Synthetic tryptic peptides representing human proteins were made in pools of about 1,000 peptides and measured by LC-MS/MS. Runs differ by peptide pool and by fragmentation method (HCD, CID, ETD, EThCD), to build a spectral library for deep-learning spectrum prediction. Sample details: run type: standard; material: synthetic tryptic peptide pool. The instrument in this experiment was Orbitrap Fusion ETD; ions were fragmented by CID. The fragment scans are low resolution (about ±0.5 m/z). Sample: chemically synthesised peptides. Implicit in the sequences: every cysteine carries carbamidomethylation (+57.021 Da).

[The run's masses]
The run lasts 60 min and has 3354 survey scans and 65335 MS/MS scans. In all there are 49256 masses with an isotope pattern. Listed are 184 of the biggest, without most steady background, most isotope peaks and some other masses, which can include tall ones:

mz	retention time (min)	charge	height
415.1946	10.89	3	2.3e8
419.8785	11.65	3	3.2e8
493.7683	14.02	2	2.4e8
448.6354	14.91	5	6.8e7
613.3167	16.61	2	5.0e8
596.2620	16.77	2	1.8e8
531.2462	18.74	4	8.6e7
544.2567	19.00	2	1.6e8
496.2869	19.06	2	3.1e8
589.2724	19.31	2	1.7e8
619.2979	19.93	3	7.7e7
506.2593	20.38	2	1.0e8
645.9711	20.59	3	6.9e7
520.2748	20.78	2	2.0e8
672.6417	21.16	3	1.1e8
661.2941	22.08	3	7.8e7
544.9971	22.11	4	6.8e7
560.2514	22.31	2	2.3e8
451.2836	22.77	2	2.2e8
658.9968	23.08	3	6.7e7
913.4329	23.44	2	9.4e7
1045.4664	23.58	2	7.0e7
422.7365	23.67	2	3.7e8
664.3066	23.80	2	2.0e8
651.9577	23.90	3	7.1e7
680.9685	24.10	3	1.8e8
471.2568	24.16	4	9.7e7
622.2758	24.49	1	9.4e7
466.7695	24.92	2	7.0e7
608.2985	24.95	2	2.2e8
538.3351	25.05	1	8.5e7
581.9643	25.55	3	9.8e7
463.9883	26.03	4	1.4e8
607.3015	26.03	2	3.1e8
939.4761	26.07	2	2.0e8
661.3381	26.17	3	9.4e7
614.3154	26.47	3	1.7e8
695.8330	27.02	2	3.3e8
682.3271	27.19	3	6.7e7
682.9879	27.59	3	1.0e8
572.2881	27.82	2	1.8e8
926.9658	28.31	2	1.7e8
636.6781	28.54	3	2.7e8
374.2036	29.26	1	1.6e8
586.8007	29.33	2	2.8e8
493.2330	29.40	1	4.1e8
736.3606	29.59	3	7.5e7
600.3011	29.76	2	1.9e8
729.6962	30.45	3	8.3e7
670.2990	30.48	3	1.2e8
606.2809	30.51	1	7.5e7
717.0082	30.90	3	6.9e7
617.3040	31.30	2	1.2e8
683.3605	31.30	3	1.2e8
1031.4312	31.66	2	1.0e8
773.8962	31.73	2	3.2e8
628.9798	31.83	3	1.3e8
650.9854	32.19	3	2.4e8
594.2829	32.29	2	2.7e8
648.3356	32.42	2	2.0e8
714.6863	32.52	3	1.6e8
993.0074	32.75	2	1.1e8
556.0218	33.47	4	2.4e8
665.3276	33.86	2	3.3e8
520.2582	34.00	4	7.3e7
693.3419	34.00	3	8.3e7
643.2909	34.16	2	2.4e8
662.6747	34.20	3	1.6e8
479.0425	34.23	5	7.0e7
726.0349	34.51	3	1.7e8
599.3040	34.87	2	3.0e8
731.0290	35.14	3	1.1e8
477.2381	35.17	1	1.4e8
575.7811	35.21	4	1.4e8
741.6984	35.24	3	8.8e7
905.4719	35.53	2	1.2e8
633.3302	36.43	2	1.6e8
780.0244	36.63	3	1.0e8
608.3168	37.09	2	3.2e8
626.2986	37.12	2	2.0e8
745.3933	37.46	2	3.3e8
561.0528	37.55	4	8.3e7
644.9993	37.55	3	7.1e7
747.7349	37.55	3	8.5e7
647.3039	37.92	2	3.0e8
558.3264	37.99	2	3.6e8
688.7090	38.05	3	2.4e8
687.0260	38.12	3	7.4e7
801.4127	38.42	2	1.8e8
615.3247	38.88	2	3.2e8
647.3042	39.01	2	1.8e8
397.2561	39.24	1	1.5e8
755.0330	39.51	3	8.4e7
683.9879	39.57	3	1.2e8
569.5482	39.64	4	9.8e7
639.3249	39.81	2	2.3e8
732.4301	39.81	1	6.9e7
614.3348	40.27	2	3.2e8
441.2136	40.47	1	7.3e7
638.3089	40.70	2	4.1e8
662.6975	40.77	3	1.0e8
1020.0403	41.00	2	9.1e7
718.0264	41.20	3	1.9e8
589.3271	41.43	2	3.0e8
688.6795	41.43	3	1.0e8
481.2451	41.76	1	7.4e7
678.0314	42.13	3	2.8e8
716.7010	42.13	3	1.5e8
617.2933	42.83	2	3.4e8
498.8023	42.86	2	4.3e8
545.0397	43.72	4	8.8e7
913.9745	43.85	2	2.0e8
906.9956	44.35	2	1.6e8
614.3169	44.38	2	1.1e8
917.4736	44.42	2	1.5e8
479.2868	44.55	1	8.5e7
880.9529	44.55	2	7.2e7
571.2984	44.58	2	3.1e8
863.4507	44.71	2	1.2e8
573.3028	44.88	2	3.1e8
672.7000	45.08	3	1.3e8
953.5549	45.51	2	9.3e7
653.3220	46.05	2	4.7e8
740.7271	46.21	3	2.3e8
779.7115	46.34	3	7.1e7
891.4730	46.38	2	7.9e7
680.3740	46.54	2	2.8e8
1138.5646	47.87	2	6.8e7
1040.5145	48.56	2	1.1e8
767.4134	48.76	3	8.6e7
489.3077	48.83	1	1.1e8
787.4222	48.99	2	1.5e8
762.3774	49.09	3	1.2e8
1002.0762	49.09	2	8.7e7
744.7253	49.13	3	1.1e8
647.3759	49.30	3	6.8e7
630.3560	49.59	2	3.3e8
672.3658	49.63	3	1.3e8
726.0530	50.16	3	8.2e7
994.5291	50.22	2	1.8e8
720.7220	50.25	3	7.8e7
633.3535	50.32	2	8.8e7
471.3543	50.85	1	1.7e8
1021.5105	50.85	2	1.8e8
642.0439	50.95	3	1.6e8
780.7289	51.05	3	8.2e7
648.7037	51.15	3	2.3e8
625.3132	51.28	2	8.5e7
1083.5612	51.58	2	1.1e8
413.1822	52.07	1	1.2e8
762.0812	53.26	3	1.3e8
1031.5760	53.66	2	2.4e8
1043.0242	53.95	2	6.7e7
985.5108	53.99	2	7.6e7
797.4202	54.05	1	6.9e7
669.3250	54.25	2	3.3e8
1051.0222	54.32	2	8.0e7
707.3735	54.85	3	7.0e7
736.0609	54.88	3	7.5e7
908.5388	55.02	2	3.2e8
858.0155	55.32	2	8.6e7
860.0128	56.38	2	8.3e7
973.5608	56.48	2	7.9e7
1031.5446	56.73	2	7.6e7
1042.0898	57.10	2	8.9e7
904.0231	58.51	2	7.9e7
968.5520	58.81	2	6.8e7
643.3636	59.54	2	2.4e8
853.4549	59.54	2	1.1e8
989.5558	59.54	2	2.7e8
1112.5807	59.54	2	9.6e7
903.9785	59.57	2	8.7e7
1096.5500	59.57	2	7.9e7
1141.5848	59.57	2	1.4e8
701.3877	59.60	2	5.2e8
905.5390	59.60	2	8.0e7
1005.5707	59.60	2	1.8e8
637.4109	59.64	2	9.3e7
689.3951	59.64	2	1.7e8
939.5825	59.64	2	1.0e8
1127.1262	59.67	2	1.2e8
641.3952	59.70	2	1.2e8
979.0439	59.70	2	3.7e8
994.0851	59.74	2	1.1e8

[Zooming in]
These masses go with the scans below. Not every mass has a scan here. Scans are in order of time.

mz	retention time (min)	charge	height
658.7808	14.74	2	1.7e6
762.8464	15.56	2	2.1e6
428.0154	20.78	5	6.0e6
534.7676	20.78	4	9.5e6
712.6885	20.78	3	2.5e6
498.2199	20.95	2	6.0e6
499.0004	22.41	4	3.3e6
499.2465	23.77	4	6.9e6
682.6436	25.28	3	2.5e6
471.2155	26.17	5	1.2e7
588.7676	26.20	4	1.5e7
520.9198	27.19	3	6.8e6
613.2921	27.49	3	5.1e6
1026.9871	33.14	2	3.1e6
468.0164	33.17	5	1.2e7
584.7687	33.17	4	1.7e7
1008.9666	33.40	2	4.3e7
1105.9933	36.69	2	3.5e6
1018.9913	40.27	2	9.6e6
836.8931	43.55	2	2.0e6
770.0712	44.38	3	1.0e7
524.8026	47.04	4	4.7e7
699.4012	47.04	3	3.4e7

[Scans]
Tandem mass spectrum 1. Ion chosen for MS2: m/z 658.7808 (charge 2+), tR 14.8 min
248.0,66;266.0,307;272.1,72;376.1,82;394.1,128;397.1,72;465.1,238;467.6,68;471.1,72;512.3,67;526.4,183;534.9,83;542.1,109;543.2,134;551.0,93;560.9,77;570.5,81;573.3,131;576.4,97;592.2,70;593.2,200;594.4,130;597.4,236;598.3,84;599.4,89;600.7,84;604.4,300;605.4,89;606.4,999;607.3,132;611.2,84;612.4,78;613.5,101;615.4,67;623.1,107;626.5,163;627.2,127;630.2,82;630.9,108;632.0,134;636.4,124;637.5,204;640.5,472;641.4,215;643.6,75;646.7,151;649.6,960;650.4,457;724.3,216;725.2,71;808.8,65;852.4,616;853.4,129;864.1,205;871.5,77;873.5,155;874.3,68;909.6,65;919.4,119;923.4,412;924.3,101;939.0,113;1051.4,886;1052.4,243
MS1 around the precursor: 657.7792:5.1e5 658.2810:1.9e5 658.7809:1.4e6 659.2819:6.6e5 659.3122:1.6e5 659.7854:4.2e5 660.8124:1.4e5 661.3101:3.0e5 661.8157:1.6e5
Fragment assignments: 266.0 -> y2 | 394.1 -> y3 | 465.1 -> y4 | 593.2 -> y5 | 615.4 -> y11++ | 611.2 -> b6 | 724.3 -> b7 | 852.4 -> b8 | 923.4 -> b9 | 1051.4 -> b10 | 526.4 -> b10++ | 248.0 -> y2-H2O | 376.1 -> y3-H2O | 606.4 -> b11++ or y11-H2O++ | 649.6 -> parent-H2O++ | 725.2 -> b7 isotope | 853.4 -> b8 isotope | 924.3 -> b9 isotope | 1052.4 -> b10 isotope
Sequence: SGEAHELQAQCS (99%)

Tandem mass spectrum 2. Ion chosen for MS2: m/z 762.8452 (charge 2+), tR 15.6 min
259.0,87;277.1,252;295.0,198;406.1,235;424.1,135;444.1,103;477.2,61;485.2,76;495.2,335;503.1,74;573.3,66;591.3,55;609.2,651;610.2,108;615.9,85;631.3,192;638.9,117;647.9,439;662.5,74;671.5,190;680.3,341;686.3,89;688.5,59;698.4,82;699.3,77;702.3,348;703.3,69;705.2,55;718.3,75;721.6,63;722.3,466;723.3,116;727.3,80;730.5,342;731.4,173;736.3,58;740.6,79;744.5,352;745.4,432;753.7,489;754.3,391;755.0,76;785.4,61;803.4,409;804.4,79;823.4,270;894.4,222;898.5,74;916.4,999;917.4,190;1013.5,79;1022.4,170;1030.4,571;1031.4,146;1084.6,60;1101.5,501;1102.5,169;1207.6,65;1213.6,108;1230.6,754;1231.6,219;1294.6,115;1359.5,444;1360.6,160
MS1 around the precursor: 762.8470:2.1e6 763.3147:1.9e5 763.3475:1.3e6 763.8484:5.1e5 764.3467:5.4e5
Fragment assignments: 295.0 -> y2 | 424.1 -> y3 | 495.2 -> y4 | 609.2 -> y5 | 722.3 -> y6 | 823.4 -> y7 | 894.4 -> y8 | 1022.4 -> y9 | 1207.6 -> y11 | 1294.6 -> y12 | 647.9 -> y12++ | 503.1 -> b5 | 631.3 -> b6 | 702.3 -> b7 | 803.4 -> b8 | 916.4 -> b9 | 1030.4 -> b10 | 1101.5 -> b11 | 1230.6 -> b12 | 615.9 -> b12++ | 1359.5 -> b13 | 680.3 -> b13++ | 277.1 -> y2-H2O | 406.1 -> y3-H2O | 477.2 -> y4-H2O | 591.3 -> y5-H2O | 705.2 -> y6-NH3 | 638.9 -> y12-H2O++ | 485.2 -> b5-H2O | 785.4 -> b8-H2O | 898.5 -> b9-H2O | 1013.5 -> b10-NH3 | 1084.6 -> b11-NH3 | 1213.6 -> b12-NH3 | 753.7 -> parent-H2O++ | 610.2 -> y5 isotope | 703.3 -> b7 isotope | 723.3 -> y6 isotope | 804.4 -> b8 isotope | 917.4 -> b9 isotope | 1031.4 -> b10 isotope | 1102.5 -> b11 isotope | 1231.6 -> b12 isotope | 1360.6 -> b13 isotope
Sequence: TESGQKATLNAEEM[Oxidation] (99%)

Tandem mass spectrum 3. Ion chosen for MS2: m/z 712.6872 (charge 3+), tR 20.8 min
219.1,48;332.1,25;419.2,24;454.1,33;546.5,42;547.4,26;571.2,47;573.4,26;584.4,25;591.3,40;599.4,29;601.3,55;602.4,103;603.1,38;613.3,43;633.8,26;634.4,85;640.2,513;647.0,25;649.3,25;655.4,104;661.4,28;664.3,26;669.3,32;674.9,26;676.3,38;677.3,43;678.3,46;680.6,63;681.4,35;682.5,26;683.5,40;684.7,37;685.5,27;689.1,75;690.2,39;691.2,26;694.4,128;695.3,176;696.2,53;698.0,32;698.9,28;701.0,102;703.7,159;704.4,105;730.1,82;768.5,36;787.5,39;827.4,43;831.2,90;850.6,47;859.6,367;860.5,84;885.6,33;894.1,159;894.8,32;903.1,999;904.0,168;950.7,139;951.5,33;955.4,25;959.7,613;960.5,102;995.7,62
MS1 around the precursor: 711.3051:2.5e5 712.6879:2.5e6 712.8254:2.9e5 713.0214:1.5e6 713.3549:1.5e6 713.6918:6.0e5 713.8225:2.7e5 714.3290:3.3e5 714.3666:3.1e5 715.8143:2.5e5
Fragment assignments: 601.3 -> y5 | 827.4 -> y7 | 955.4 -> y8 | 730.1 -> y12++ | 831.2 -> y14++ | 859.6 -> y15++ | 903.1 -> y16++ | 959.7 -> y17++ | 640.2 -> y17+++ | 219.1 -> b2 | 332.1 -> b3 | 419.2 -> b4 | 678.3 -> b7 | 591.3 -> b11++ | 655.4 -> b12++ | 768.5 -> b14++ | 995.7 -> b18++ | 894.1 -> y16-H2O++ | 950.7 -> y17-H2O++
Sequence: AFISGSDHTQHQLIHTSEK (99%)

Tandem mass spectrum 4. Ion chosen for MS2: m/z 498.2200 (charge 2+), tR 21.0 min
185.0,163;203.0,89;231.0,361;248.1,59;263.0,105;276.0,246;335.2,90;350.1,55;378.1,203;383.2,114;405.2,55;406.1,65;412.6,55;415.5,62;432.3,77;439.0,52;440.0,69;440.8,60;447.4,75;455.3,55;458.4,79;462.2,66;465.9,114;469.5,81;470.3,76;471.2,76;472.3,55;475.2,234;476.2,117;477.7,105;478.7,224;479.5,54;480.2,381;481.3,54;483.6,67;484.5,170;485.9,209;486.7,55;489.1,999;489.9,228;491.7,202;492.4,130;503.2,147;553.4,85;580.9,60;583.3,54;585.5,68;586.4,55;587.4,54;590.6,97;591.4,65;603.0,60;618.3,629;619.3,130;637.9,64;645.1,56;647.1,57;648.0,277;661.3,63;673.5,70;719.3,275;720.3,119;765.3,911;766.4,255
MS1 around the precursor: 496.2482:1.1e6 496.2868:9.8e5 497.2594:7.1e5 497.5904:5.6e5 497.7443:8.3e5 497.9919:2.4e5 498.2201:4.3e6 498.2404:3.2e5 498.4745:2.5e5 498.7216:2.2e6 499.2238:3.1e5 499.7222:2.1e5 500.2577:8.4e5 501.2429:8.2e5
Fragment assignments: 248.1 -> y2 | 335.2 -> y3 | 406.1 -> y4 | 503.2 -> y5 | 618.3 -> y6 | 765.3 -> y7 | 383.2 -> y7++ | 231.0 -> b2 | 378.1 -> b3 | 661.3 -> b6 | 203.0 -> a2 | 350.1 -> a3 | 489.1 -> parent-H2O++ | 619.3 -> y6 isotope | 766.4 -> y7 isotope
Sequence: DDFDPASTK (99%)

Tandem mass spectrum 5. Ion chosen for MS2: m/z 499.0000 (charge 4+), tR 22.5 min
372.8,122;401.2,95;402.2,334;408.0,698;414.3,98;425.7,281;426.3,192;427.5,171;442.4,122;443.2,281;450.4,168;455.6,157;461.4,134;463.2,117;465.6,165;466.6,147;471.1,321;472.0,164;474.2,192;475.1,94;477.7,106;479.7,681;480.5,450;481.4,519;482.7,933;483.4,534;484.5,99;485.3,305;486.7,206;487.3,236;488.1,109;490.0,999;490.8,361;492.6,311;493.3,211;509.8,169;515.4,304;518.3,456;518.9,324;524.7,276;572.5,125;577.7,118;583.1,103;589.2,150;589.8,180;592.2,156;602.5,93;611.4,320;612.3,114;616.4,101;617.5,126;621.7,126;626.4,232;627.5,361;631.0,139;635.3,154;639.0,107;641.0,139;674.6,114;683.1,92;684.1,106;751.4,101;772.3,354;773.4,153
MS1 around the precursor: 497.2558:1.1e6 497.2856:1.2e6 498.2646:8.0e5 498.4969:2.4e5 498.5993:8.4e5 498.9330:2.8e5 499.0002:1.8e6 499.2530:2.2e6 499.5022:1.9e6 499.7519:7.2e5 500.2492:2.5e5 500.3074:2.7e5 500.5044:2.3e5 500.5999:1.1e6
Fragment assignments: 401.2 -> y3 | 635.3 -> y5 | 482.7 -> y9++ | 518.3 -> y10++ | 611.4 -> y11++ | 408.0 -> y11+++ | 627.5 -> y18+++ | 616.4 -> b6 | 772.3 -> b8 | 479.7 -> b9++ | 515.4 -> b10++ | 572.5 -> b11++ | 773.4 -> b8 isotope
Sequence: LNGHPPGVWANGSAPHPER (99%)

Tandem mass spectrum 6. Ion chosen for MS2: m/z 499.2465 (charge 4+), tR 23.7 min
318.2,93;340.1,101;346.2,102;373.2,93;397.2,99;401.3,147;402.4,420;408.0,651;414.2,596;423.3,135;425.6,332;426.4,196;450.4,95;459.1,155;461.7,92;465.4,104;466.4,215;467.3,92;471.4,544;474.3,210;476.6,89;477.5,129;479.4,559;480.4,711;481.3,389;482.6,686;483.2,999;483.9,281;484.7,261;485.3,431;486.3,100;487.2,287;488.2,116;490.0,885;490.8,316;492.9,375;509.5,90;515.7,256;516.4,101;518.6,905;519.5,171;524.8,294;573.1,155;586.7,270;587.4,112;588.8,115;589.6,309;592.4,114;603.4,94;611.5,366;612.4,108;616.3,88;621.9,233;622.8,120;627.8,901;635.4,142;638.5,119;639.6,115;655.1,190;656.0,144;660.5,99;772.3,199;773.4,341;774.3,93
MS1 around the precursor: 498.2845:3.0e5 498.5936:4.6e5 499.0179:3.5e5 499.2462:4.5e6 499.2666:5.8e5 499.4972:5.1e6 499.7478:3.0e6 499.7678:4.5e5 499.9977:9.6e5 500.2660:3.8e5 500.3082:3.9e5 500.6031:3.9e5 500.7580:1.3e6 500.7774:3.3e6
Relative to scan 5, the neutral mass is about 0.99 Da heavier. Recurring here: scan 5's y3, y5, y10++, y11++, y11+++ and y18+++.
Fragment assignments: 401.3 -> y3 | 635.4 -> y5 | 483.2 -> y9++ | 518.6 -> y10++ | 611.5 -> y11++ | 408.0 -> y11+++ | 589.6 -> y17+++ | 627.8 -> y18+++ | 423.3 -> b4 | 773.4 -> b8 | 480.4 -> b9++ | 573.1 -> b11++ | 774.3 -> b8 isotope
Sequence: LN[Deamidated]GHPPGVWANGSAPHPER (85%) or LNGHPPGVWAN[Deamidated]GSAPHPER (10%)
The fragments leave the site open.

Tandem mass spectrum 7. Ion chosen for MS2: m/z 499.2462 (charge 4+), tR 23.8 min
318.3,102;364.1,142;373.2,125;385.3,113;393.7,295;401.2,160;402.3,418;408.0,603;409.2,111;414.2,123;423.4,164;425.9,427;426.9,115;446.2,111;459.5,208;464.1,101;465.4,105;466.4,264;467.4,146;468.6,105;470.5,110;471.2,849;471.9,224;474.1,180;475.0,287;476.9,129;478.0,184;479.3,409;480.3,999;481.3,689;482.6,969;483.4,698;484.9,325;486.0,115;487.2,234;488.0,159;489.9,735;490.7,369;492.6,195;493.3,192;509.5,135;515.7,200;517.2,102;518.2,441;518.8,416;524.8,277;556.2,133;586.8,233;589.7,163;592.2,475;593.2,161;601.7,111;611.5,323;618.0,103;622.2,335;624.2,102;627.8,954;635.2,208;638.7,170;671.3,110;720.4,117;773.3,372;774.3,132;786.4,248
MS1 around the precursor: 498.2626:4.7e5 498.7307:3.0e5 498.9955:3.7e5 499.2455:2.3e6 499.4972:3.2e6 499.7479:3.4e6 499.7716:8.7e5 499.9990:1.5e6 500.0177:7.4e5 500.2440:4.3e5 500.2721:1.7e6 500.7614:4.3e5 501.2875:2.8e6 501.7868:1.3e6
Same precursor as scan 6 and at about the same time. Recurring here: scan 6's b8, b9++, y3, y5, y10++, y11++, y11+++ and y18+++.
Fragment assignments: 401.2 -> y3 | 635.2 -> y5 | 482.6 -> y9++ | 518.2 -> y10++ | 611.5 -> y11++ | 408.0 -> y11+++ | 786.4 -> y15++ | 627.8 -> y18+++ | 773.3 -> b8 | 480.3 -> b9++ | 515.7 -> b10++ | 774.3 -> b8 isotope
Sequence: LN[Deamidated]GHPPGVWANGSAPHPER (90%)

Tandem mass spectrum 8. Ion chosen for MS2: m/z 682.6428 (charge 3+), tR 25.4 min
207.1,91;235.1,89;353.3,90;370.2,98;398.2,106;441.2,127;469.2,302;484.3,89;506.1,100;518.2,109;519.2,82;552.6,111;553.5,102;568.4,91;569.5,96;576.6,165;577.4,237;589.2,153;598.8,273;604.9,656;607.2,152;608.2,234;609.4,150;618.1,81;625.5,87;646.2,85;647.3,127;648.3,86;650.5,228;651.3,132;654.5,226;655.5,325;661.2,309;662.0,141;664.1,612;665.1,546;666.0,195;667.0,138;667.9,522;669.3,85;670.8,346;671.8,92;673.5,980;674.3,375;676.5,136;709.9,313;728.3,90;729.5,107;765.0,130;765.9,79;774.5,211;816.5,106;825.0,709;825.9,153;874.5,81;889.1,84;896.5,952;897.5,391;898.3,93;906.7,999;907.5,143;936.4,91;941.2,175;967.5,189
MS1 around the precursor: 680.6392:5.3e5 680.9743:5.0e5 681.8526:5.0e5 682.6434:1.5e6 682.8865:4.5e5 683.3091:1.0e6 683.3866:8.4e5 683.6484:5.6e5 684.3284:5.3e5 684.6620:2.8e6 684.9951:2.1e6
Fragment assignments: 518.2 -> y5 | 589.2 -> y6 | 967.5 -> y9 | 484.3 -> y9++ | 709.9 -> y13++ | 774.5 -> y14++ | 825.0 -> y15++ | 906.7 -> y16++ | 235.1 -> b2 | 398.2 -> b3 | 729.5 -> b12++ | 765.0 -> b13++ | 941.2 -> b17++ | 207.1 -> a2 | 370.2 -> a3
Sequence: SFYTESNLHQHLASAGHM[Oxidation] (99%)

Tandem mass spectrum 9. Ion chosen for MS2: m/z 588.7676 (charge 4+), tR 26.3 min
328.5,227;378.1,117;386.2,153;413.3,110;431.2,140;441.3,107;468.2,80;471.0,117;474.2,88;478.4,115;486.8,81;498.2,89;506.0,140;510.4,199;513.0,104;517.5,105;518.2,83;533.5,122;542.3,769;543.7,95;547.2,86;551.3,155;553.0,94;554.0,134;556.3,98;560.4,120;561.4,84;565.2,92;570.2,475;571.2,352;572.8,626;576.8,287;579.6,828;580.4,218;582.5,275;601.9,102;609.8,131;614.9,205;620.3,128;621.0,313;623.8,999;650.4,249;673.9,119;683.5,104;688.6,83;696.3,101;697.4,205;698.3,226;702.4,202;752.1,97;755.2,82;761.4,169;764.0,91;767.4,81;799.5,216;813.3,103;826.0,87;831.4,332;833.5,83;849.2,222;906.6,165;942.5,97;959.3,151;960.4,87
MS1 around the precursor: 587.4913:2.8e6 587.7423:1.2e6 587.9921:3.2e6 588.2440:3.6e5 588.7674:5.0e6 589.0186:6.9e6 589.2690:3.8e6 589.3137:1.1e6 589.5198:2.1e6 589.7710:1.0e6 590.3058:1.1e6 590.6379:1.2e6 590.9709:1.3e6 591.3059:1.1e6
Fragment assignments: 468.2 -> y4 | 702.4 -> y6 | 831.4 -> y7 | 959.3 -> y8 | 554.0 -> y9++ | 764.0 -> y12++ | 799.5 -> y13++ | 849.2 -> y14++ | 906.6 -> y15++ | 755.2 -> b6 | 378.1 -> b6++ | 542.3 -> b9++ | 623.8 -> b10++ | 697.4 -> b11++ | 761.4 -> b12++ | 826.0 -> b13++ | 813.3 -> y7-H2O | 960.4 -> y8 isotope
Sequence: HEHHDVAEQYFQESM[Oxidation]AHLK (99%)

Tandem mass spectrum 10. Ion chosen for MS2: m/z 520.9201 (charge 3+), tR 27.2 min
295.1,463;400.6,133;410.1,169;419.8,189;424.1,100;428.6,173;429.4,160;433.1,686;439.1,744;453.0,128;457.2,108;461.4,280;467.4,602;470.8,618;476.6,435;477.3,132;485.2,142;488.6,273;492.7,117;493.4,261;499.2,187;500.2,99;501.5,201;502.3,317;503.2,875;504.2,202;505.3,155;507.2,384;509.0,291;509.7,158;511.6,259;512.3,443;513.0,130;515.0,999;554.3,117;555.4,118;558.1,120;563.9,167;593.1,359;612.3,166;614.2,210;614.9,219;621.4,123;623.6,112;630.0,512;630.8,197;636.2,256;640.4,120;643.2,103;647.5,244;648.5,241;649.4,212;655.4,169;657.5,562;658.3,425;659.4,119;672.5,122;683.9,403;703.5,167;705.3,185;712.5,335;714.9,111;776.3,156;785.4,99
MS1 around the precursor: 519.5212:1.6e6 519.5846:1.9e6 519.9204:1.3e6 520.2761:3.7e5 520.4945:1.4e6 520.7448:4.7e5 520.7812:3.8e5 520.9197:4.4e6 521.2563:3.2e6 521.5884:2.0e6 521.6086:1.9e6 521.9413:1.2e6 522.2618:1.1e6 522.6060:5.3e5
Fragment assignments: 558.1 -> y5 | 705.3 -> y6 | 776.3 -> y7 | 453.0 -> y8++ | 655.4 -> y11++ | 712.5 -> y12++ | 785.4 -> b6 | 502.3 -> b8++ | 614.2 -> b10++ | 439.1 -> b11+++ | 515.0 -> parent-H2O+++
Sequence: HNIYEKAFSHSLD (99%)

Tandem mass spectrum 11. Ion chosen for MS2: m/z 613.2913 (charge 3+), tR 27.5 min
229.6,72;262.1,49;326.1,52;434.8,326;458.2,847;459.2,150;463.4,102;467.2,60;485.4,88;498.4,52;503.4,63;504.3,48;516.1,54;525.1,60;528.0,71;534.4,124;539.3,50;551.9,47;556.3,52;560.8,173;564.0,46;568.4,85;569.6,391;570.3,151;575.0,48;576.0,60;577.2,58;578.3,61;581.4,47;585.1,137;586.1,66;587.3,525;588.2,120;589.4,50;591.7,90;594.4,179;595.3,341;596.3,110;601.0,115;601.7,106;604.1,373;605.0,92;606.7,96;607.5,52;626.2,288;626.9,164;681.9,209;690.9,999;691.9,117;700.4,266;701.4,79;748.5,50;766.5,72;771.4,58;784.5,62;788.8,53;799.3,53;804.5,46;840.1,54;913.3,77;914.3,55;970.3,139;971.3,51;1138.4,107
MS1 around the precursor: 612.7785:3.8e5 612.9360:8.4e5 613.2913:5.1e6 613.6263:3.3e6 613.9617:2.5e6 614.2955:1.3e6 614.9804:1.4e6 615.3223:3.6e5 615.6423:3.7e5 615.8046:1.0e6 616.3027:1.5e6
Fragment assignments: 262.1 -> y2 | 700.4 -> y6 | 771.4 -> y7 | 578.3 -> y11++ | 626.9 -> y12++ | 690.9 -> y14++ | 458.2 -> b5 | 534.4 -> b12++ | 1138.4 -> b13 | 569.6 -> b13++ | 681.9 -> y14-H2O++ | 568.4 -> b7-H2O | 560.8 -> b13-H2O++ | 459.2 -> b5 isotope | 701.4 -> y6 isotope
Sequence: GDTALGAPSAPEAFYAGSR (50%)

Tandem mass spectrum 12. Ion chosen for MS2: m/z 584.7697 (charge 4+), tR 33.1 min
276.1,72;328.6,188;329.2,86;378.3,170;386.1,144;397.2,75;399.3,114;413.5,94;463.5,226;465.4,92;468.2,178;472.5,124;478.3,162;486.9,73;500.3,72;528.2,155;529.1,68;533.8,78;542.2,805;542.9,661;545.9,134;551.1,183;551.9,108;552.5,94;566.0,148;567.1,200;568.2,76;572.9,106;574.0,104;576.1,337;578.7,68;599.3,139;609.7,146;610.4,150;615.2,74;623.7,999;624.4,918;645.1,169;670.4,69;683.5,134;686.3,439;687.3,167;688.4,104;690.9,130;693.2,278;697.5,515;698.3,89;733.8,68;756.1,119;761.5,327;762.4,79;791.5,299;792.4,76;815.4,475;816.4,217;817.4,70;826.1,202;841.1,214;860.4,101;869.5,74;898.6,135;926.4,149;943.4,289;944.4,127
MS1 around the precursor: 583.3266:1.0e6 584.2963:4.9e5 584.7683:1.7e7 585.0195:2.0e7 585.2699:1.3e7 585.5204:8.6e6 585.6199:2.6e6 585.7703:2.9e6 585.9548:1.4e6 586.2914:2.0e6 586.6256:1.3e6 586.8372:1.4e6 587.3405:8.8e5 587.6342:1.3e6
Relative to scan 9, the neutral mass is about 15.99 Da lighter. The peaks in common include that scan's b6++, b9++, b10++, b11++, b12++, b13++ and y4. Shifted by that mass, divided by the ion's charge: scan 9's y6 to 686.3, y7 to 815.4, y8 to 943.4, y9++ to 545.9, y12++ to 756.1.
Fragment assignments: 397.2 -> y3 | 468.2 -> y4 | 599.3 -> y5 | 686.3 -> y6 | 815.4 -> y7 | 943.4 -> y8 | 545.9 -> y9++ | 756.1 -> y12++ | 791.5 -> y13++ | 841.1 -> y14++ | 898.6 -> y15++ | 733.8 -> y18+++ | 328.6 -> b5++ | 378.3 -> b6++ | 478.3 -> b8++ | 542.2 -> b9++ | 623.7 -> b10++ | 697.5 -> b11++ | 761.5 -> b12++ | 826.1 -> b13++ | 869.5 -> b14++ | 386.1 -> b3-H2O | 860.4 -> b14-H2O++ | 687.3 -> y6 isotope | 816.4 -> y7 isotope | 944.4 -> y8 isotope
Sequence: HEHHDVAEQYFQESMAHLK (99%)

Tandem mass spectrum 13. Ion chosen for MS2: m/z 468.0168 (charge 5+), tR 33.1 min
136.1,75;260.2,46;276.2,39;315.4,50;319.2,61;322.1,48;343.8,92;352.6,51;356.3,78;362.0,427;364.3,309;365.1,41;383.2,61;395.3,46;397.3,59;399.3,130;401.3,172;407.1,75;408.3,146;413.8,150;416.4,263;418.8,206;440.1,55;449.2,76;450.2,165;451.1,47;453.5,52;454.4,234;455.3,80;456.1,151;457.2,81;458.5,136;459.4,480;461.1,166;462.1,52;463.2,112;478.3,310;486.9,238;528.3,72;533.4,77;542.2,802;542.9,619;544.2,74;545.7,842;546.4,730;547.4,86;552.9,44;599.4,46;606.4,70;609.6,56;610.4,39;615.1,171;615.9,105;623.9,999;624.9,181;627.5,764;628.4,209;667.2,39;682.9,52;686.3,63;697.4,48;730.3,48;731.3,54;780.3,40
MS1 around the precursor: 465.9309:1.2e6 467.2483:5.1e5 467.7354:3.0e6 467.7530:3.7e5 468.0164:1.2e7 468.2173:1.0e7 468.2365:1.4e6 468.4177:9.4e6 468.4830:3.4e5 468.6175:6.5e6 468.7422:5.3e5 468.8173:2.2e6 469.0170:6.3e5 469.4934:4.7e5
The same neutral mass as scan 12, at another charge and at about the same time. Shared peaks include scan 12's b8++, b9++, b10++, b11++, y3, y5, y6 and y9++.
Fragment assignments: 260.2 -> y2 | 397.3 -> y3 | 599.4 -> y5 | 686.3 -> y6 | 343.8 -> y6++ | 408.3 -> y7++ | 545.7 -> y9++ | 364.3 -> y9+++ | 627.5 -> y10++ | 418.8 -> y10+++ | 413.8 -> b7++ | 478.3 -> b8++ | 542.2 -> b9++ | 362.0 -> b9+++ | 623.9 -> b10++ | 416.4 -> b10+++ | 697.4 -> b11++ | 136.1 -> immonium Y
Sequence: HEHHDVAEQYFQESMAHLK (99%)

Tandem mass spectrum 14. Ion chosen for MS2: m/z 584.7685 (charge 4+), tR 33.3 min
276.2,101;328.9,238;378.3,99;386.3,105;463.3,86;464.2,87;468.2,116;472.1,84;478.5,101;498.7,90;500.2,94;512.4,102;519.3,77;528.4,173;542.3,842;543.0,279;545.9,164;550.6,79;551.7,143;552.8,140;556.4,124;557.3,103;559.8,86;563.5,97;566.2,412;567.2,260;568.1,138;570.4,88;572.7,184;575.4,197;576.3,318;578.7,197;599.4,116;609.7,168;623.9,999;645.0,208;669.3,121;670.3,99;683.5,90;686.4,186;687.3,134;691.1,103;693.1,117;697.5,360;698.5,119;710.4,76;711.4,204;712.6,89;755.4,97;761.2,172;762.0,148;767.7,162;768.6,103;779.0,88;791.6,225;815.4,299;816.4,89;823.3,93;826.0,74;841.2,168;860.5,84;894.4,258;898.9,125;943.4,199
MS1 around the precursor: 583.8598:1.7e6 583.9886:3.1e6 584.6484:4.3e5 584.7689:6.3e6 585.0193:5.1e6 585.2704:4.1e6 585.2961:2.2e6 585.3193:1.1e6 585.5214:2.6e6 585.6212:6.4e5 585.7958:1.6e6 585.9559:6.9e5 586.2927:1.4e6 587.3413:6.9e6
The same neutral mass as scan 13, at another charge and at about the same time. The peaks in common include scan 13's b8++, b9++, b11++, y5, y6 and y9++.
Fragment assignments: 468.2 -> y4 | 599.4 -> y5 | 686.4 -> y6 | 815.4 -> y7 | 943.4 -> y8 | 545.9 -> y9++ | 791.6 -> y13++ | 841.2 -> y14++ | 328.9 -> b5++ | 755.4 -> b6 | 378.3 -> b6++ | 478.5 -> b8++ | 542.3 -> b9++ | 697.5 -> b11++ | 826.0 -> b13++ | 623.9 -> b10++ or b15+++ | 816.4 -> y7 isotope
Sequence: HEHHDVAEQYFQESMAHLK (99%)

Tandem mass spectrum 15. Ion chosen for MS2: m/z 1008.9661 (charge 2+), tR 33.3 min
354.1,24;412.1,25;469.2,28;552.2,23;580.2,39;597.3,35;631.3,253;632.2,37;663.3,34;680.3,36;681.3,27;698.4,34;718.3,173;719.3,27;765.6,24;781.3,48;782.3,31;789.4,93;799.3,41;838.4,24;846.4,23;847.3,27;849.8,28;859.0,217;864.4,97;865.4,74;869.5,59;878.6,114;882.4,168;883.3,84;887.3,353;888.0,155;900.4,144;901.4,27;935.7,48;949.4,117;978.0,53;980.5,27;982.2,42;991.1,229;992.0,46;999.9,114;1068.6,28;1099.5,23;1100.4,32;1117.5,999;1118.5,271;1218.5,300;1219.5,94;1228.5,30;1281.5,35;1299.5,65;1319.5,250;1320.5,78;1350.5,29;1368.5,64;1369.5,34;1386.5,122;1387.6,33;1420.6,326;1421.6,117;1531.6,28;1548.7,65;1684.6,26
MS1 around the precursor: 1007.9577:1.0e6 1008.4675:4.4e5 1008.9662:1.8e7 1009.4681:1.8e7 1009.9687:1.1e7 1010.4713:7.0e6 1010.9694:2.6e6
Fragment assignments: 631.3 -> y5 | 718.3 -> y6 | 789.4 -> y7 | 949.4 -> y8 | 1117.5 -> y10 | 1218.5 -> y11 | 1319.5 -> y12 | 1420.6 -> y13 | 1548.7 -> y14 | 859.0 -> y16++ | 887.3 -> y17++ | 469.2 -> b5 | 597.3 -> b6 | 698.4 -> b7 | 799.3 -> b8 | 900.4 -> b9 | 1068.6 -> b11 | 1228.5 -> b12 | 1299.5 -> b13 | 1386.5 -> b14 | 1684.6 -> b17 | 1099.5 -> y10-H2O | 1100.4 -> y10-NH3 | 1531.6 -> y14-NH3 | 878.6 -> y17-H2O++ | 580.2 -> b6-NH3 | 680.3 -> b7-H2O | 781.3 -> b8-H2O | 882.4 -> b9-H2O | 1281.5 -> b13-H2O | 1368.5 -> b14-H2O | 999.9 -> parent-H2O++ | 632.2 -> y5 isotope | 719.3 -> y6 isotope | 901.4 -> b9 isotope | 1118.5 -> y10 isotope | 1219.5 -> y11 isotope | 1320.5 -> y12 isotope | 1387.6 -> b14 isotope | 1421.6 -> y13 isotope
Sequence: GWGPAQTTTPACASPSNWK (99%)

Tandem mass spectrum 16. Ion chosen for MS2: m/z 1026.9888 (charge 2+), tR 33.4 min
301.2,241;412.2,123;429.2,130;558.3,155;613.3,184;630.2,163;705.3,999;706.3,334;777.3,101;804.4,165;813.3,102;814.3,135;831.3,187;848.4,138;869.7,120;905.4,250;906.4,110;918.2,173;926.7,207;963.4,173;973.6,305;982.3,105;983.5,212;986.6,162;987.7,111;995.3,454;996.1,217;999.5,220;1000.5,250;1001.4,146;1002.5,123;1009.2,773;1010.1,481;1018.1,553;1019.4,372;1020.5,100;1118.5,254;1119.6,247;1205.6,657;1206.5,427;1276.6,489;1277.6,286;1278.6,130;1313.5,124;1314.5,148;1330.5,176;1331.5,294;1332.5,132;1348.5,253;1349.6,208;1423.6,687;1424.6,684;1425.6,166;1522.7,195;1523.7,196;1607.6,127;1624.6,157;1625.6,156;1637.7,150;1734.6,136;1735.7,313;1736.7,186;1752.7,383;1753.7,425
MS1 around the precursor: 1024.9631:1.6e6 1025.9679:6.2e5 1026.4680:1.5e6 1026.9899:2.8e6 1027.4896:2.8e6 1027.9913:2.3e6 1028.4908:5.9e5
Fragment assignments: 301.2 -> y3 | 429.2 -> y4 | 558.3 -> y5 | 705.3 -> y6 | 804.4 -> y7 | 905.4 -> y8 | 1019.4 -> y9 | 1118.5 -> y10 | 1205.6 -> y11 | 1276.6 -> y12 | 1423.6 -> y13 | 1522.7 -> y14 | 926.7 -> y17++ | 630.2 -> b6 | 777.3 -> b7 | 848.4 -> b8 | 1348.5 -> b13 | 1624.6 -> b15 | 1752.7 -> b16 | 412.2 -> y4-NH3 | 613.3 -> b6-NH3 | 831.3 -> b8-NH3 | 1330.5 -> b13-H2O | 1331.5 -> b13-NH3 | 1607.6 -> b15-NH3 | 1018.1 -> parent-H2O++ | 706.3 -> y6 isotope | 906.4 -> y8 isotope | 1020.5 -> y9 isotope | 1206.5 -> y11 isotope | 1277.6 -> y12 isotope | 1332.5 -> b13-NH3 isotope | 1349.6 -> b13 isotope | 1424.6 -> y13 isotope | 1523.7 -> y14 isotope | 1625.6 -> b15 isotope | 1753.7 -> b16 isotope
Sequence: NSNTNVM[Oxidation]ASVNTVFEQPGK (99%)

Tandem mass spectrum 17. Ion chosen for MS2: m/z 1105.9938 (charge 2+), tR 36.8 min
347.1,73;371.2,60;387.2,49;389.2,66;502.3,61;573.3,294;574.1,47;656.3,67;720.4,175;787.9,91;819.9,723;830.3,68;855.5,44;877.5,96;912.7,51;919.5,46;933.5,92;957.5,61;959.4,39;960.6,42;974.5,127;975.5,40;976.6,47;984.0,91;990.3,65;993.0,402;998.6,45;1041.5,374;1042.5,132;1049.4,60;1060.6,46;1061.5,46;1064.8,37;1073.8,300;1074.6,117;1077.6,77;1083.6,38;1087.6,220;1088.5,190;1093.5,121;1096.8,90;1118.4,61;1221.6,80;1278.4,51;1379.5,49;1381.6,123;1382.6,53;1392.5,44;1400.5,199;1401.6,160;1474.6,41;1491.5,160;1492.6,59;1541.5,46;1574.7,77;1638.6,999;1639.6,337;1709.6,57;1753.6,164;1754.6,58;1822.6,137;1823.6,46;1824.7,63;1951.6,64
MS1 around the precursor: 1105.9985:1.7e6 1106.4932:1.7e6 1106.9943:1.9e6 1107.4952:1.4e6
Fragment assignments: 389.2 -> y3 | 502.3 -> y4 | 573.3 -> y5 | 720.4 -> y6 | 933.5 -> y8 | 1093.5 -> y9 | 1049.4 -> y17++ | 877.5 -> b7 | 1118.4 -> b9 | 1278.4 -> b10 | 1392.5 -> b11 | 1491.5 -> b12 | 1638.6 -> b13 | 1709.6 -> b14 | 1822.6 -> b15 | 371.2 -> y3-H2O | 1474.6 -> b12-NH3 | 1096.8 -> parent-H2O++ | 574.1 -> y5 isotope | 1492.6 -> b12 isotope | 1639.6 -> b13 isotope | 1823.6 -> b15 isotope
Sequence: LCADPCCQICNVM[Oxidation]ALEIK (95%)

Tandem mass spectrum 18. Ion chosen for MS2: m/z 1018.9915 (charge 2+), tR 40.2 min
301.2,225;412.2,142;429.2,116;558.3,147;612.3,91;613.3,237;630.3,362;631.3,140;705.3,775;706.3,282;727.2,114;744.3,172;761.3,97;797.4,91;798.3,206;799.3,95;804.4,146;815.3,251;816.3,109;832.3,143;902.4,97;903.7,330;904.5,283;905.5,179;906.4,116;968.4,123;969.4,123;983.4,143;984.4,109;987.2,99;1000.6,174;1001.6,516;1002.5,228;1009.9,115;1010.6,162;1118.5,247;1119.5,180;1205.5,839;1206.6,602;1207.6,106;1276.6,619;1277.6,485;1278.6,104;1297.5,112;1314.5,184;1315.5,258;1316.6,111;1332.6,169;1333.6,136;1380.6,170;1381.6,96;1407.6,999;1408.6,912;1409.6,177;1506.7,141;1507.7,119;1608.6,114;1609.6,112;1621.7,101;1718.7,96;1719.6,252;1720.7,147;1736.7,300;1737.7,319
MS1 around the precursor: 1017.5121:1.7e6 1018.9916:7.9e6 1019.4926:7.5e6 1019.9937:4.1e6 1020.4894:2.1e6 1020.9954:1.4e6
Compared with scan 16, this peptide measures about 15.99 Da lighter. The peaks in common include scan 16's y3, y4, y5, y6, y7, y10, y11 and y12. Moved by the same mass: that scan's b7 to 761.3, b8 to 832.3, b13 to 1332.6, b15 to 1608.6, b16 to 1736.7.
Fragment assignments: 301.2 -> y3 | 429.2 -> y4 | 558.3 -> y5 | 705.3 -> y6 | 804.4 -> y7 | 1118.5 -> y10 | 1205.5 -> y11 | 1276.6 -> y12 | 1407.6 -> y13 | 1506.7 -> y14 | 630.3 -> b6 | 761.3 -> b7 | 832.3 -> b8 | 1332.6 -> b13 | 1608.6 -> b15 | 1736.7 -> b16 | 412.2 -> y4-NH3 | 612.3 -> b6-H2O | 613.3 -> b6-NH3 | 815.3 -> b8-NH3 | 902.4 -> b9-NH3 | 1314.5 -> b13-H2O | 1315.5 -> b13-NH3 | 1718.7 -> b16-H2O | 1719.6 -> b16-NH3 | 1009.9 -> parent-H2O++ | 631.3 -> b6 isotope | 706.3 -> y6 isotope | 816.3 -> b8-NH3 isotope | 1119.5 -> y10 isotope | 1206.6 -> y11 isotope | 1277.6 -> y12 isotope | 1316.6 -> b13-NH3 isotope | 1333.6 -> b13 isotope | 1408.6 -> y13 isotope | 1507.7 -> y14 isotope | 1609.6 -> b15 isotope | 1720.7 -> b16-NH3 isotope | 1737.7 -> b16 isotope
Sequence: NSNTNVMASVNTVFEQPGK (99%)

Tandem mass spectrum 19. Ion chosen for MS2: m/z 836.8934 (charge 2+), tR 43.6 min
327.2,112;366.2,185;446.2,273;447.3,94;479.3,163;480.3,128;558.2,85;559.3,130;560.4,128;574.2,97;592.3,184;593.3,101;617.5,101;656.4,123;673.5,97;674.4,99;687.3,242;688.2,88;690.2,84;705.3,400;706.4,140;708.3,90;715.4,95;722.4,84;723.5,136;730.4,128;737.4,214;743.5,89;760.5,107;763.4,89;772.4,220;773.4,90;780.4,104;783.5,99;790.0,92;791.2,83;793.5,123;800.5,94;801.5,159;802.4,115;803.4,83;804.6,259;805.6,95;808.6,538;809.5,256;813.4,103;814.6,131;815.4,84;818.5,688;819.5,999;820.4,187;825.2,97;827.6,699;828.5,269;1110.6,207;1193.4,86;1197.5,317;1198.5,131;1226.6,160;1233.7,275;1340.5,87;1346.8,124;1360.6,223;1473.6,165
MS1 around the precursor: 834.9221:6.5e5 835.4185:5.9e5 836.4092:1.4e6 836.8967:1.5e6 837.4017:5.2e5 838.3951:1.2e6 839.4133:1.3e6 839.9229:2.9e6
Fragment assignments: 708.3 -> y5 | 1110.6 -> y9 | 1197.5 -> y10 | 1360.6 -> y11 | 1473.6 -> y12 | 737.4 -> y12++ | 801.5 -> y13++ | 1193.4 -> b11 | 1340.5 -> b12 | 592.3 -> a6 | 827.6 -> parent-H2O++ | 1198.5 -> y10 isotope
Sequence: AQLYSGDETDLFWK (99%)

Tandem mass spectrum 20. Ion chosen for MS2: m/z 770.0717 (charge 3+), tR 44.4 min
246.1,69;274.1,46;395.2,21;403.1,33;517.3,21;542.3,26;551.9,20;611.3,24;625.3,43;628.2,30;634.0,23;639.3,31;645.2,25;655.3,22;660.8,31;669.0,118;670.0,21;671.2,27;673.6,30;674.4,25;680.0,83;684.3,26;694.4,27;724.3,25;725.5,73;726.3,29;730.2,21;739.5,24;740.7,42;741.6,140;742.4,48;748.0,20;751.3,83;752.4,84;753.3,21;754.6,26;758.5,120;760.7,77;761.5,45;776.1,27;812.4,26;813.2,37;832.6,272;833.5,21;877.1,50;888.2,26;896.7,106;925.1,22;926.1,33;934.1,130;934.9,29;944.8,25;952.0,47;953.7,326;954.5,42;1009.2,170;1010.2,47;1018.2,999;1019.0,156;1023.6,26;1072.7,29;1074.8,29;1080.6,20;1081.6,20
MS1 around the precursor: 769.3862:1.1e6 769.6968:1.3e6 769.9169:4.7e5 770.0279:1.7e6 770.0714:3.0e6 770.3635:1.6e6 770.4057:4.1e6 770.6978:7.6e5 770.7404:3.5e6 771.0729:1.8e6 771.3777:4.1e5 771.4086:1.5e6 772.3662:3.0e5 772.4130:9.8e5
Fragment assignments: 551.9 -> y9++ | 625.3 -> y10++ | 669.0 -> y11++ | 725.5 -> y12++ | 776.1 -> y13++ | 832.6 -> y14++ | 953.7 -> y16++ | 1018.2 -> y17++ | 1074.8 -> y18++ | 274.1 -> b2 | 403.1 -> b3 | 645.2 -> b5 | 758.5 -> b6 | 628.2 -> b5-NH3 | 246.1 -> a2 | 896.7 -> y15++ or b15++ | 1009.2 -> y17-H2O++ or b17-NH3++
Sequence: CIENQLTLSFQSRLTELQK (99%)

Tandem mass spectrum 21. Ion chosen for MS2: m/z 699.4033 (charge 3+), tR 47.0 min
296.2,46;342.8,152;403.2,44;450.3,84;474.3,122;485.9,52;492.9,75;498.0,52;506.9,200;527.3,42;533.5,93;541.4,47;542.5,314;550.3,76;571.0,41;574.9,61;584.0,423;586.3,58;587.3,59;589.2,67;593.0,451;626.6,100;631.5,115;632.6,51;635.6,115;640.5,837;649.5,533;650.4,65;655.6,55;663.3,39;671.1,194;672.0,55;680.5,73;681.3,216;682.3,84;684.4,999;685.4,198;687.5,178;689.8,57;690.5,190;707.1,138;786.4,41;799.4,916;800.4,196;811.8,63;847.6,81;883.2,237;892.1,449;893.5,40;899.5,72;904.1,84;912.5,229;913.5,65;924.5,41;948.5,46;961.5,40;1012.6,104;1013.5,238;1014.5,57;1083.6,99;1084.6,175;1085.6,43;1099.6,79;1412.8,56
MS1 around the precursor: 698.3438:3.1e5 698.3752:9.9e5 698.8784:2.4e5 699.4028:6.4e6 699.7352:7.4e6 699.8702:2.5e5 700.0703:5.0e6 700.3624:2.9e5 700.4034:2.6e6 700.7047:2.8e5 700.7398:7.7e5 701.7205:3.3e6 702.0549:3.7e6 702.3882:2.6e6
Fragment assignments: 403.2 -> y3 | 474.3 -> y4 | 587.3 -> y5 | 684.4 -> y6 | 342.8 -> y6++ | 799.4 -> y7 | 912.5 -> y8 | 1013.5 -> y9 | 1084.6 -> y10 | 892.1 -> y16++ | 948.5 -> y17++ | 786.4 -> b7 | 899.5 -> b8 | 450.3 -> b8++ | 1012.6 -> b9 | 506.9 -> b9++ | 1083.6 -> b10 | 542.5 -> b10++ | 593.0 -> b11++ | 649.5 -> b12++ | 1412.8 -> b13 | 707.1 -> b13++ | 847.6 -> b16++ | 904.1 -> b17++ | 961.5 -> b18++ | 883.2 -> y16-H2O++ | 296.2 -> b3-H2O | 533.5 -> b10-H2O++ | 584.0 -> b11-H2O++ | 640.5 -> b12-H2O++ | 685.4 -> y6 isotope | 800.4 -> y7 isotope | 913.5 -> y8 isotope | 1014.5 -> y9 isotope | 1085.6 -> y10 isotope
Sequence: LSIPHTHLLATLDPLALDR (99%)

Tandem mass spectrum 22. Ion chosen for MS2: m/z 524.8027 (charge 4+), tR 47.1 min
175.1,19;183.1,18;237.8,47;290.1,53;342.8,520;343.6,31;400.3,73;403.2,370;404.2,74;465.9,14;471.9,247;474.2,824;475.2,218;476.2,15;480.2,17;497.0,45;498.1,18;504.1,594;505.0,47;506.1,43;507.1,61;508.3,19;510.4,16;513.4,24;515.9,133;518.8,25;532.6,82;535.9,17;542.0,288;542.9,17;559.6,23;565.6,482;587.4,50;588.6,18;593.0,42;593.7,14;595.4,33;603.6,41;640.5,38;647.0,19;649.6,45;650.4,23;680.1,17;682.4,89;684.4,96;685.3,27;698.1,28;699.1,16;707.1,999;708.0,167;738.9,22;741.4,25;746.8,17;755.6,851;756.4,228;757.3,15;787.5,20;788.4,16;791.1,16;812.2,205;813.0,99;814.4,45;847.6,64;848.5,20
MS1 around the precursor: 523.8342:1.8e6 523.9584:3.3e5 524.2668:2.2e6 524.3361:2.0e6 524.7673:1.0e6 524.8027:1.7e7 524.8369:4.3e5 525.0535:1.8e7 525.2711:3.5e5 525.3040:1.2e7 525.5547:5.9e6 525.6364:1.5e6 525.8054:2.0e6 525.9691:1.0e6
Same neutral mass as scan 21, at another charge and at about the same time. Recurring here: that scan's b12++, b13++, b16++, y3, y4, y5, y6 and y6++.
Fragment assignments: 290.1 -> y2 | 403.2 -> y3 | 474.2 -> y4 | 237.8 -> y4++ | 587.4 -> y5 | 684.4 -> y6 | 342.8 -> y6++ | 400.3 -> y7++ | 593.0 -> b11++ | 649.6 -> b12++ | 707.1 -> b13++ | 471.9 -> b13+++ | 755.6 -> b14++ | 504.1 -> b14+++ | 812.2 -> b15++ | 542.0 -> b15+++ | 847.6 -> b16++ | 565.6 -> b16+++ | 404.2 -> y3 isotope | 475.2 -> y4 isotope | 588.6 -> y5 isotope | 685.3 -> y6 isotope
Sequence: LSIPHTHLLATLDPLALDR (99%)

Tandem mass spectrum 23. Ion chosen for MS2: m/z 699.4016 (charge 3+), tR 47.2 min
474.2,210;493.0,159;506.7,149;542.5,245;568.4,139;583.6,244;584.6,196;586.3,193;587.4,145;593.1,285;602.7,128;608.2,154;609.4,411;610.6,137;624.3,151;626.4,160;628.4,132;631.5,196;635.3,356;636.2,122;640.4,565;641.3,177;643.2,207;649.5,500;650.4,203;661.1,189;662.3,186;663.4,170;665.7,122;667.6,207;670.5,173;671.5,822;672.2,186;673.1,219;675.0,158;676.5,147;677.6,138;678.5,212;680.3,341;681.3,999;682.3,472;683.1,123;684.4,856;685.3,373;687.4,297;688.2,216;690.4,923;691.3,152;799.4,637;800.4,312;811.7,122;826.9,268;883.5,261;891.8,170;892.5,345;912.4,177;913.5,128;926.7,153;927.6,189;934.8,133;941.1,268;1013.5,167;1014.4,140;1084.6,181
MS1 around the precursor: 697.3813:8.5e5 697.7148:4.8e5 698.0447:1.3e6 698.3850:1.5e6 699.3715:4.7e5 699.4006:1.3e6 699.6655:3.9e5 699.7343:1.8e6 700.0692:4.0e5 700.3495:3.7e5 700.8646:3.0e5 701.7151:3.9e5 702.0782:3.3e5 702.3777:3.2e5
Same neutral mass as scan 22, at another charge and at about the same time. The peaks in common include scan 22's b11++, y4 and y6.
Fragment assignments: 474.2 -> y4 | 684.4 -> y6 | 799.4 -> y7 | 912.4 -> y8 | 1013.5 -> y9 | 1084.6 -> y10 | 542.5 -> b10++ | 593.1 -> b11++ | 640.4 -> b12-H2O++ | 649.5 -> b12++ or b6 | 685.3 -> y6 isotope | 800.4 -> y7 isotope | 913.5 -> y8 isotope
Sequence: LSIPHTHLLATLDPLALDR (99%)

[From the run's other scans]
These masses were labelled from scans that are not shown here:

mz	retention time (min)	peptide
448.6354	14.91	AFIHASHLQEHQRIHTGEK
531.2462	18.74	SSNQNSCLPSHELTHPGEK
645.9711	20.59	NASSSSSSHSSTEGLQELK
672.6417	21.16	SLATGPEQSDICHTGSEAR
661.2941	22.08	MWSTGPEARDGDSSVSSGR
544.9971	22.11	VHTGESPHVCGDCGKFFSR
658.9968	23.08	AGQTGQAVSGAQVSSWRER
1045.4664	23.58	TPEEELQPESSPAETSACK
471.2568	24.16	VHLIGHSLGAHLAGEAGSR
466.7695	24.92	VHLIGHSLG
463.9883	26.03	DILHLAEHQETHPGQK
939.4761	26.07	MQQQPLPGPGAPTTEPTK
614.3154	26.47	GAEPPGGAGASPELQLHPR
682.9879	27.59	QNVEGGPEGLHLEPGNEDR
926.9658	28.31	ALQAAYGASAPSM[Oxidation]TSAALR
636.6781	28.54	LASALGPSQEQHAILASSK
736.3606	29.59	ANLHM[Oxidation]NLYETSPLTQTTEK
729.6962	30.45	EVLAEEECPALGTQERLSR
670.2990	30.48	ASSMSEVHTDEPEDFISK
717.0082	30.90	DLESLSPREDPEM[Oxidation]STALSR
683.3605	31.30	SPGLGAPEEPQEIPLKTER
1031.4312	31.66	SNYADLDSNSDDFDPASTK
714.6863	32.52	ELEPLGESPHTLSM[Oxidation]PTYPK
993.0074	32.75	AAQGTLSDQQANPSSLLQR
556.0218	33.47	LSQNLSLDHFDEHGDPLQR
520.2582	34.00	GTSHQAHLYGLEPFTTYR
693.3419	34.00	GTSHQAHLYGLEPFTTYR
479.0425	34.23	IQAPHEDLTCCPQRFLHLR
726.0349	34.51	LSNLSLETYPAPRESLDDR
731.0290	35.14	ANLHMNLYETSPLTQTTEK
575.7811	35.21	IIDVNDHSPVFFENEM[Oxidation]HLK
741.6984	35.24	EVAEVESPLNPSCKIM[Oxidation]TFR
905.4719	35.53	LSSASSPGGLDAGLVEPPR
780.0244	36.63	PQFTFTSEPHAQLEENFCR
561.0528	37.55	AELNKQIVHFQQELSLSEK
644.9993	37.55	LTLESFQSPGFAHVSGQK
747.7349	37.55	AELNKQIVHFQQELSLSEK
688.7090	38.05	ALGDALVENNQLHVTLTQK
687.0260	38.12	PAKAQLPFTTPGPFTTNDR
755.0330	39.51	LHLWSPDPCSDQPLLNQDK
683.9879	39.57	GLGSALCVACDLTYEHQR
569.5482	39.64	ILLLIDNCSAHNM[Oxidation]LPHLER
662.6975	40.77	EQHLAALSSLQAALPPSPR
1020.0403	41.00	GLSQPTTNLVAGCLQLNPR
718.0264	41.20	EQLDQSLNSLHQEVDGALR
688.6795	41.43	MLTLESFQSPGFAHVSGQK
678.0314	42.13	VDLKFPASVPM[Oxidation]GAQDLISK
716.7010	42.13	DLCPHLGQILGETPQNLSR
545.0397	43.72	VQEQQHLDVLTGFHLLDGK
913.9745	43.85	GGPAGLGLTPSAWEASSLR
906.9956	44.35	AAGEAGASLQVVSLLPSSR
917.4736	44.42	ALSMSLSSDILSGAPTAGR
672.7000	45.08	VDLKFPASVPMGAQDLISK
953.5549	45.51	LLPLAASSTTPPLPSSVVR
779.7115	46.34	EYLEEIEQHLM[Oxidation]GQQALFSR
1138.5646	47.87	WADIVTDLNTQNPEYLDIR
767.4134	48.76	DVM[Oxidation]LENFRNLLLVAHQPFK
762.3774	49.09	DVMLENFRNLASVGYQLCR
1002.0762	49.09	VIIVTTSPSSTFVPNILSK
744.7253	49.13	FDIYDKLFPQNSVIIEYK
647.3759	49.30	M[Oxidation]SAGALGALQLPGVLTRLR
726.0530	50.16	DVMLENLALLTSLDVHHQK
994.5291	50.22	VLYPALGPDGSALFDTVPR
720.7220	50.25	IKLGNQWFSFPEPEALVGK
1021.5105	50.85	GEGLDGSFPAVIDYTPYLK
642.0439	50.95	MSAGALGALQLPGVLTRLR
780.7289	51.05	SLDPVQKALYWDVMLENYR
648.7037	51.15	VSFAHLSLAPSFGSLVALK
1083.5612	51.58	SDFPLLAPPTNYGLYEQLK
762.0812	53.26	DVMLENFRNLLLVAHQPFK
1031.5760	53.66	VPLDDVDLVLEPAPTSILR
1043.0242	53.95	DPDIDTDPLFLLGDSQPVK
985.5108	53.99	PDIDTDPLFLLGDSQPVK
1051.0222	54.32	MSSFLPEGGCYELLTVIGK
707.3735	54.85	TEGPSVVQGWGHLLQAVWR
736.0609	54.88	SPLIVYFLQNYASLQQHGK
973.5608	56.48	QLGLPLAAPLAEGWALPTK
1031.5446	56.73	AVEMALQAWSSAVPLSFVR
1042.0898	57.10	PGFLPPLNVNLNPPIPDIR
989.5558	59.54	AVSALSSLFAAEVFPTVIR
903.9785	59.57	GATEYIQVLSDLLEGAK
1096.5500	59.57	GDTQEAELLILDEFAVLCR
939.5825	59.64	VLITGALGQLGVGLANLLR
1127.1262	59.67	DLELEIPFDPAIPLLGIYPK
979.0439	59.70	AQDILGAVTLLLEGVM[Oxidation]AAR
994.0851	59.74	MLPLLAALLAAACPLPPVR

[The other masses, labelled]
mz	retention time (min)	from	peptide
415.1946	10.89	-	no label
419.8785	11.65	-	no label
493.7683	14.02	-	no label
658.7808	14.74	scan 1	SGEAHELQAQCS
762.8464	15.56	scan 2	TESGQKATLNAEEM[Oxidation]
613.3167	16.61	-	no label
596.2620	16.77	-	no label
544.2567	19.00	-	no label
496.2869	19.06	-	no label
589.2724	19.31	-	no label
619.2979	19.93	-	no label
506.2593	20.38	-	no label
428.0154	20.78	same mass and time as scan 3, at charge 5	AFISGSDHTQHQLIHTSEK
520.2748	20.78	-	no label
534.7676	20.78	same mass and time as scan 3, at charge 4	AFISGSDHTQHQLIHTSEK
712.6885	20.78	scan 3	AFISGSDHTQHQLIHTSEK
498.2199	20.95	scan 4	DDFDPASTK
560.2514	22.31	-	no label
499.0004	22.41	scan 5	LNGHPPGVWANGSAPHPER
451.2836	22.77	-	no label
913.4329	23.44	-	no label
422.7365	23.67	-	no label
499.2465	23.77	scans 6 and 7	LN[Deamidated]GHPPGVWANGSAPHPER
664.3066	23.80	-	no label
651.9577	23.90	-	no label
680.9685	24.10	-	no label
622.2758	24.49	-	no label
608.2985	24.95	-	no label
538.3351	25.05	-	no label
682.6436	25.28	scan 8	SFYTESNLHQHLASAGHM[Oxidation]
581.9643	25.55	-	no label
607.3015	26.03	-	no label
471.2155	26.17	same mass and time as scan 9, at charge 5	HEHHDVAEQYFQESM[Oxidation]AHLK
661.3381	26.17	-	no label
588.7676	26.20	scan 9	HEHHDVAEQYFQESM[Oxidation]AHLK
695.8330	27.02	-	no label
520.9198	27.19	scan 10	HNIYEKAFSHSLD
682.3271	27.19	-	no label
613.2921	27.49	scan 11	GDTALGAPSAPEAFYAGSR (uncertain)
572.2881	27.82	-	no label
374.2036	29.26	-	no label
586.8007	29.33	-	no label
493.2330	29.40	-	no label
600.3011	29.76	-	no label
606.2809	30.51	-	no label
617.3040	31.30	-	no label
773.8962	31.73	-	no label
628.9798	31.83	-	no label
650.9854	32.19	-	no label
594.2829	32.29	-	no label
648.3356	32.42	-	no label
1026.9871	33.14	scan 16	NSNTNVM[Oxidation]ASVNTVFEQPGK
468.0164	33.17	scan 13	HEHHDVAEQYFQESMAHLK
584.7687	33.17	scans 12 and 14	HEHHDVAEQYFQESMAHLK
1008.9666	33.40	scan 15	GWGPAQTTTPACASPSNWK
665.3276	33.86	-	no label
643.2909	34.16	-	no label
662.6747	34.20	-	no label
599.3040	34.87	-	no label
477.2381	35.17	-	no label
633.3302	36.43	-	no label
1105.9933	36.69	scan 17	LCADPCCQICNVM[Oxidation]ALEIK
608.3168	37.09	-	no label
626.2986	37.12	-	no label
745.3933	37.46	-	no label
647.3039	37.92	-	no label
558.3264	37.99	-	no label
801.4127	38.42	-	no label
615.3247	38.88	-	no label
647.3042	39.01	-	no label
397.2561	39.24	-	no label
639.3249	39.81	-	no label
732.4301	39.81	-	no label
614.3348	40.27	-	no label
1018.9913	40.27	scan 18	NSNTNVMASVNTVFEQPGK
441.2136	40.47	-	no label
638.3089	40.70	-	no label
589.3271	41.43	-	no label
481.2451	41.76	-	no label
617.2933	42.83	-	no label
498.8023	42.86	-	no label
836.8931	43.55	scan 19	AQLYSGDETDLFWK
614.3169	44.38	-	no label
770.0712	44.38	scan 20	CIENQLTLSFQSRLTELQK
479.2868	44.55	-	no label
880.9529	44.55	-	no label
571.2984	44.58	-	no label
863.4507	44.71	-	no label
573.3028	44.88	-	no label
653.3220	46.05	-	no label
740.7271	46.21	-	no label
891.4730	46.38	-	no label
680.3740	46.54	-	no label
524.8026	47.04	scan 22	LSIPHTHLLATLDPLALDR
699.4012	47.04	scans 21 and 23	LSIPHTHLLATLDPLALDR
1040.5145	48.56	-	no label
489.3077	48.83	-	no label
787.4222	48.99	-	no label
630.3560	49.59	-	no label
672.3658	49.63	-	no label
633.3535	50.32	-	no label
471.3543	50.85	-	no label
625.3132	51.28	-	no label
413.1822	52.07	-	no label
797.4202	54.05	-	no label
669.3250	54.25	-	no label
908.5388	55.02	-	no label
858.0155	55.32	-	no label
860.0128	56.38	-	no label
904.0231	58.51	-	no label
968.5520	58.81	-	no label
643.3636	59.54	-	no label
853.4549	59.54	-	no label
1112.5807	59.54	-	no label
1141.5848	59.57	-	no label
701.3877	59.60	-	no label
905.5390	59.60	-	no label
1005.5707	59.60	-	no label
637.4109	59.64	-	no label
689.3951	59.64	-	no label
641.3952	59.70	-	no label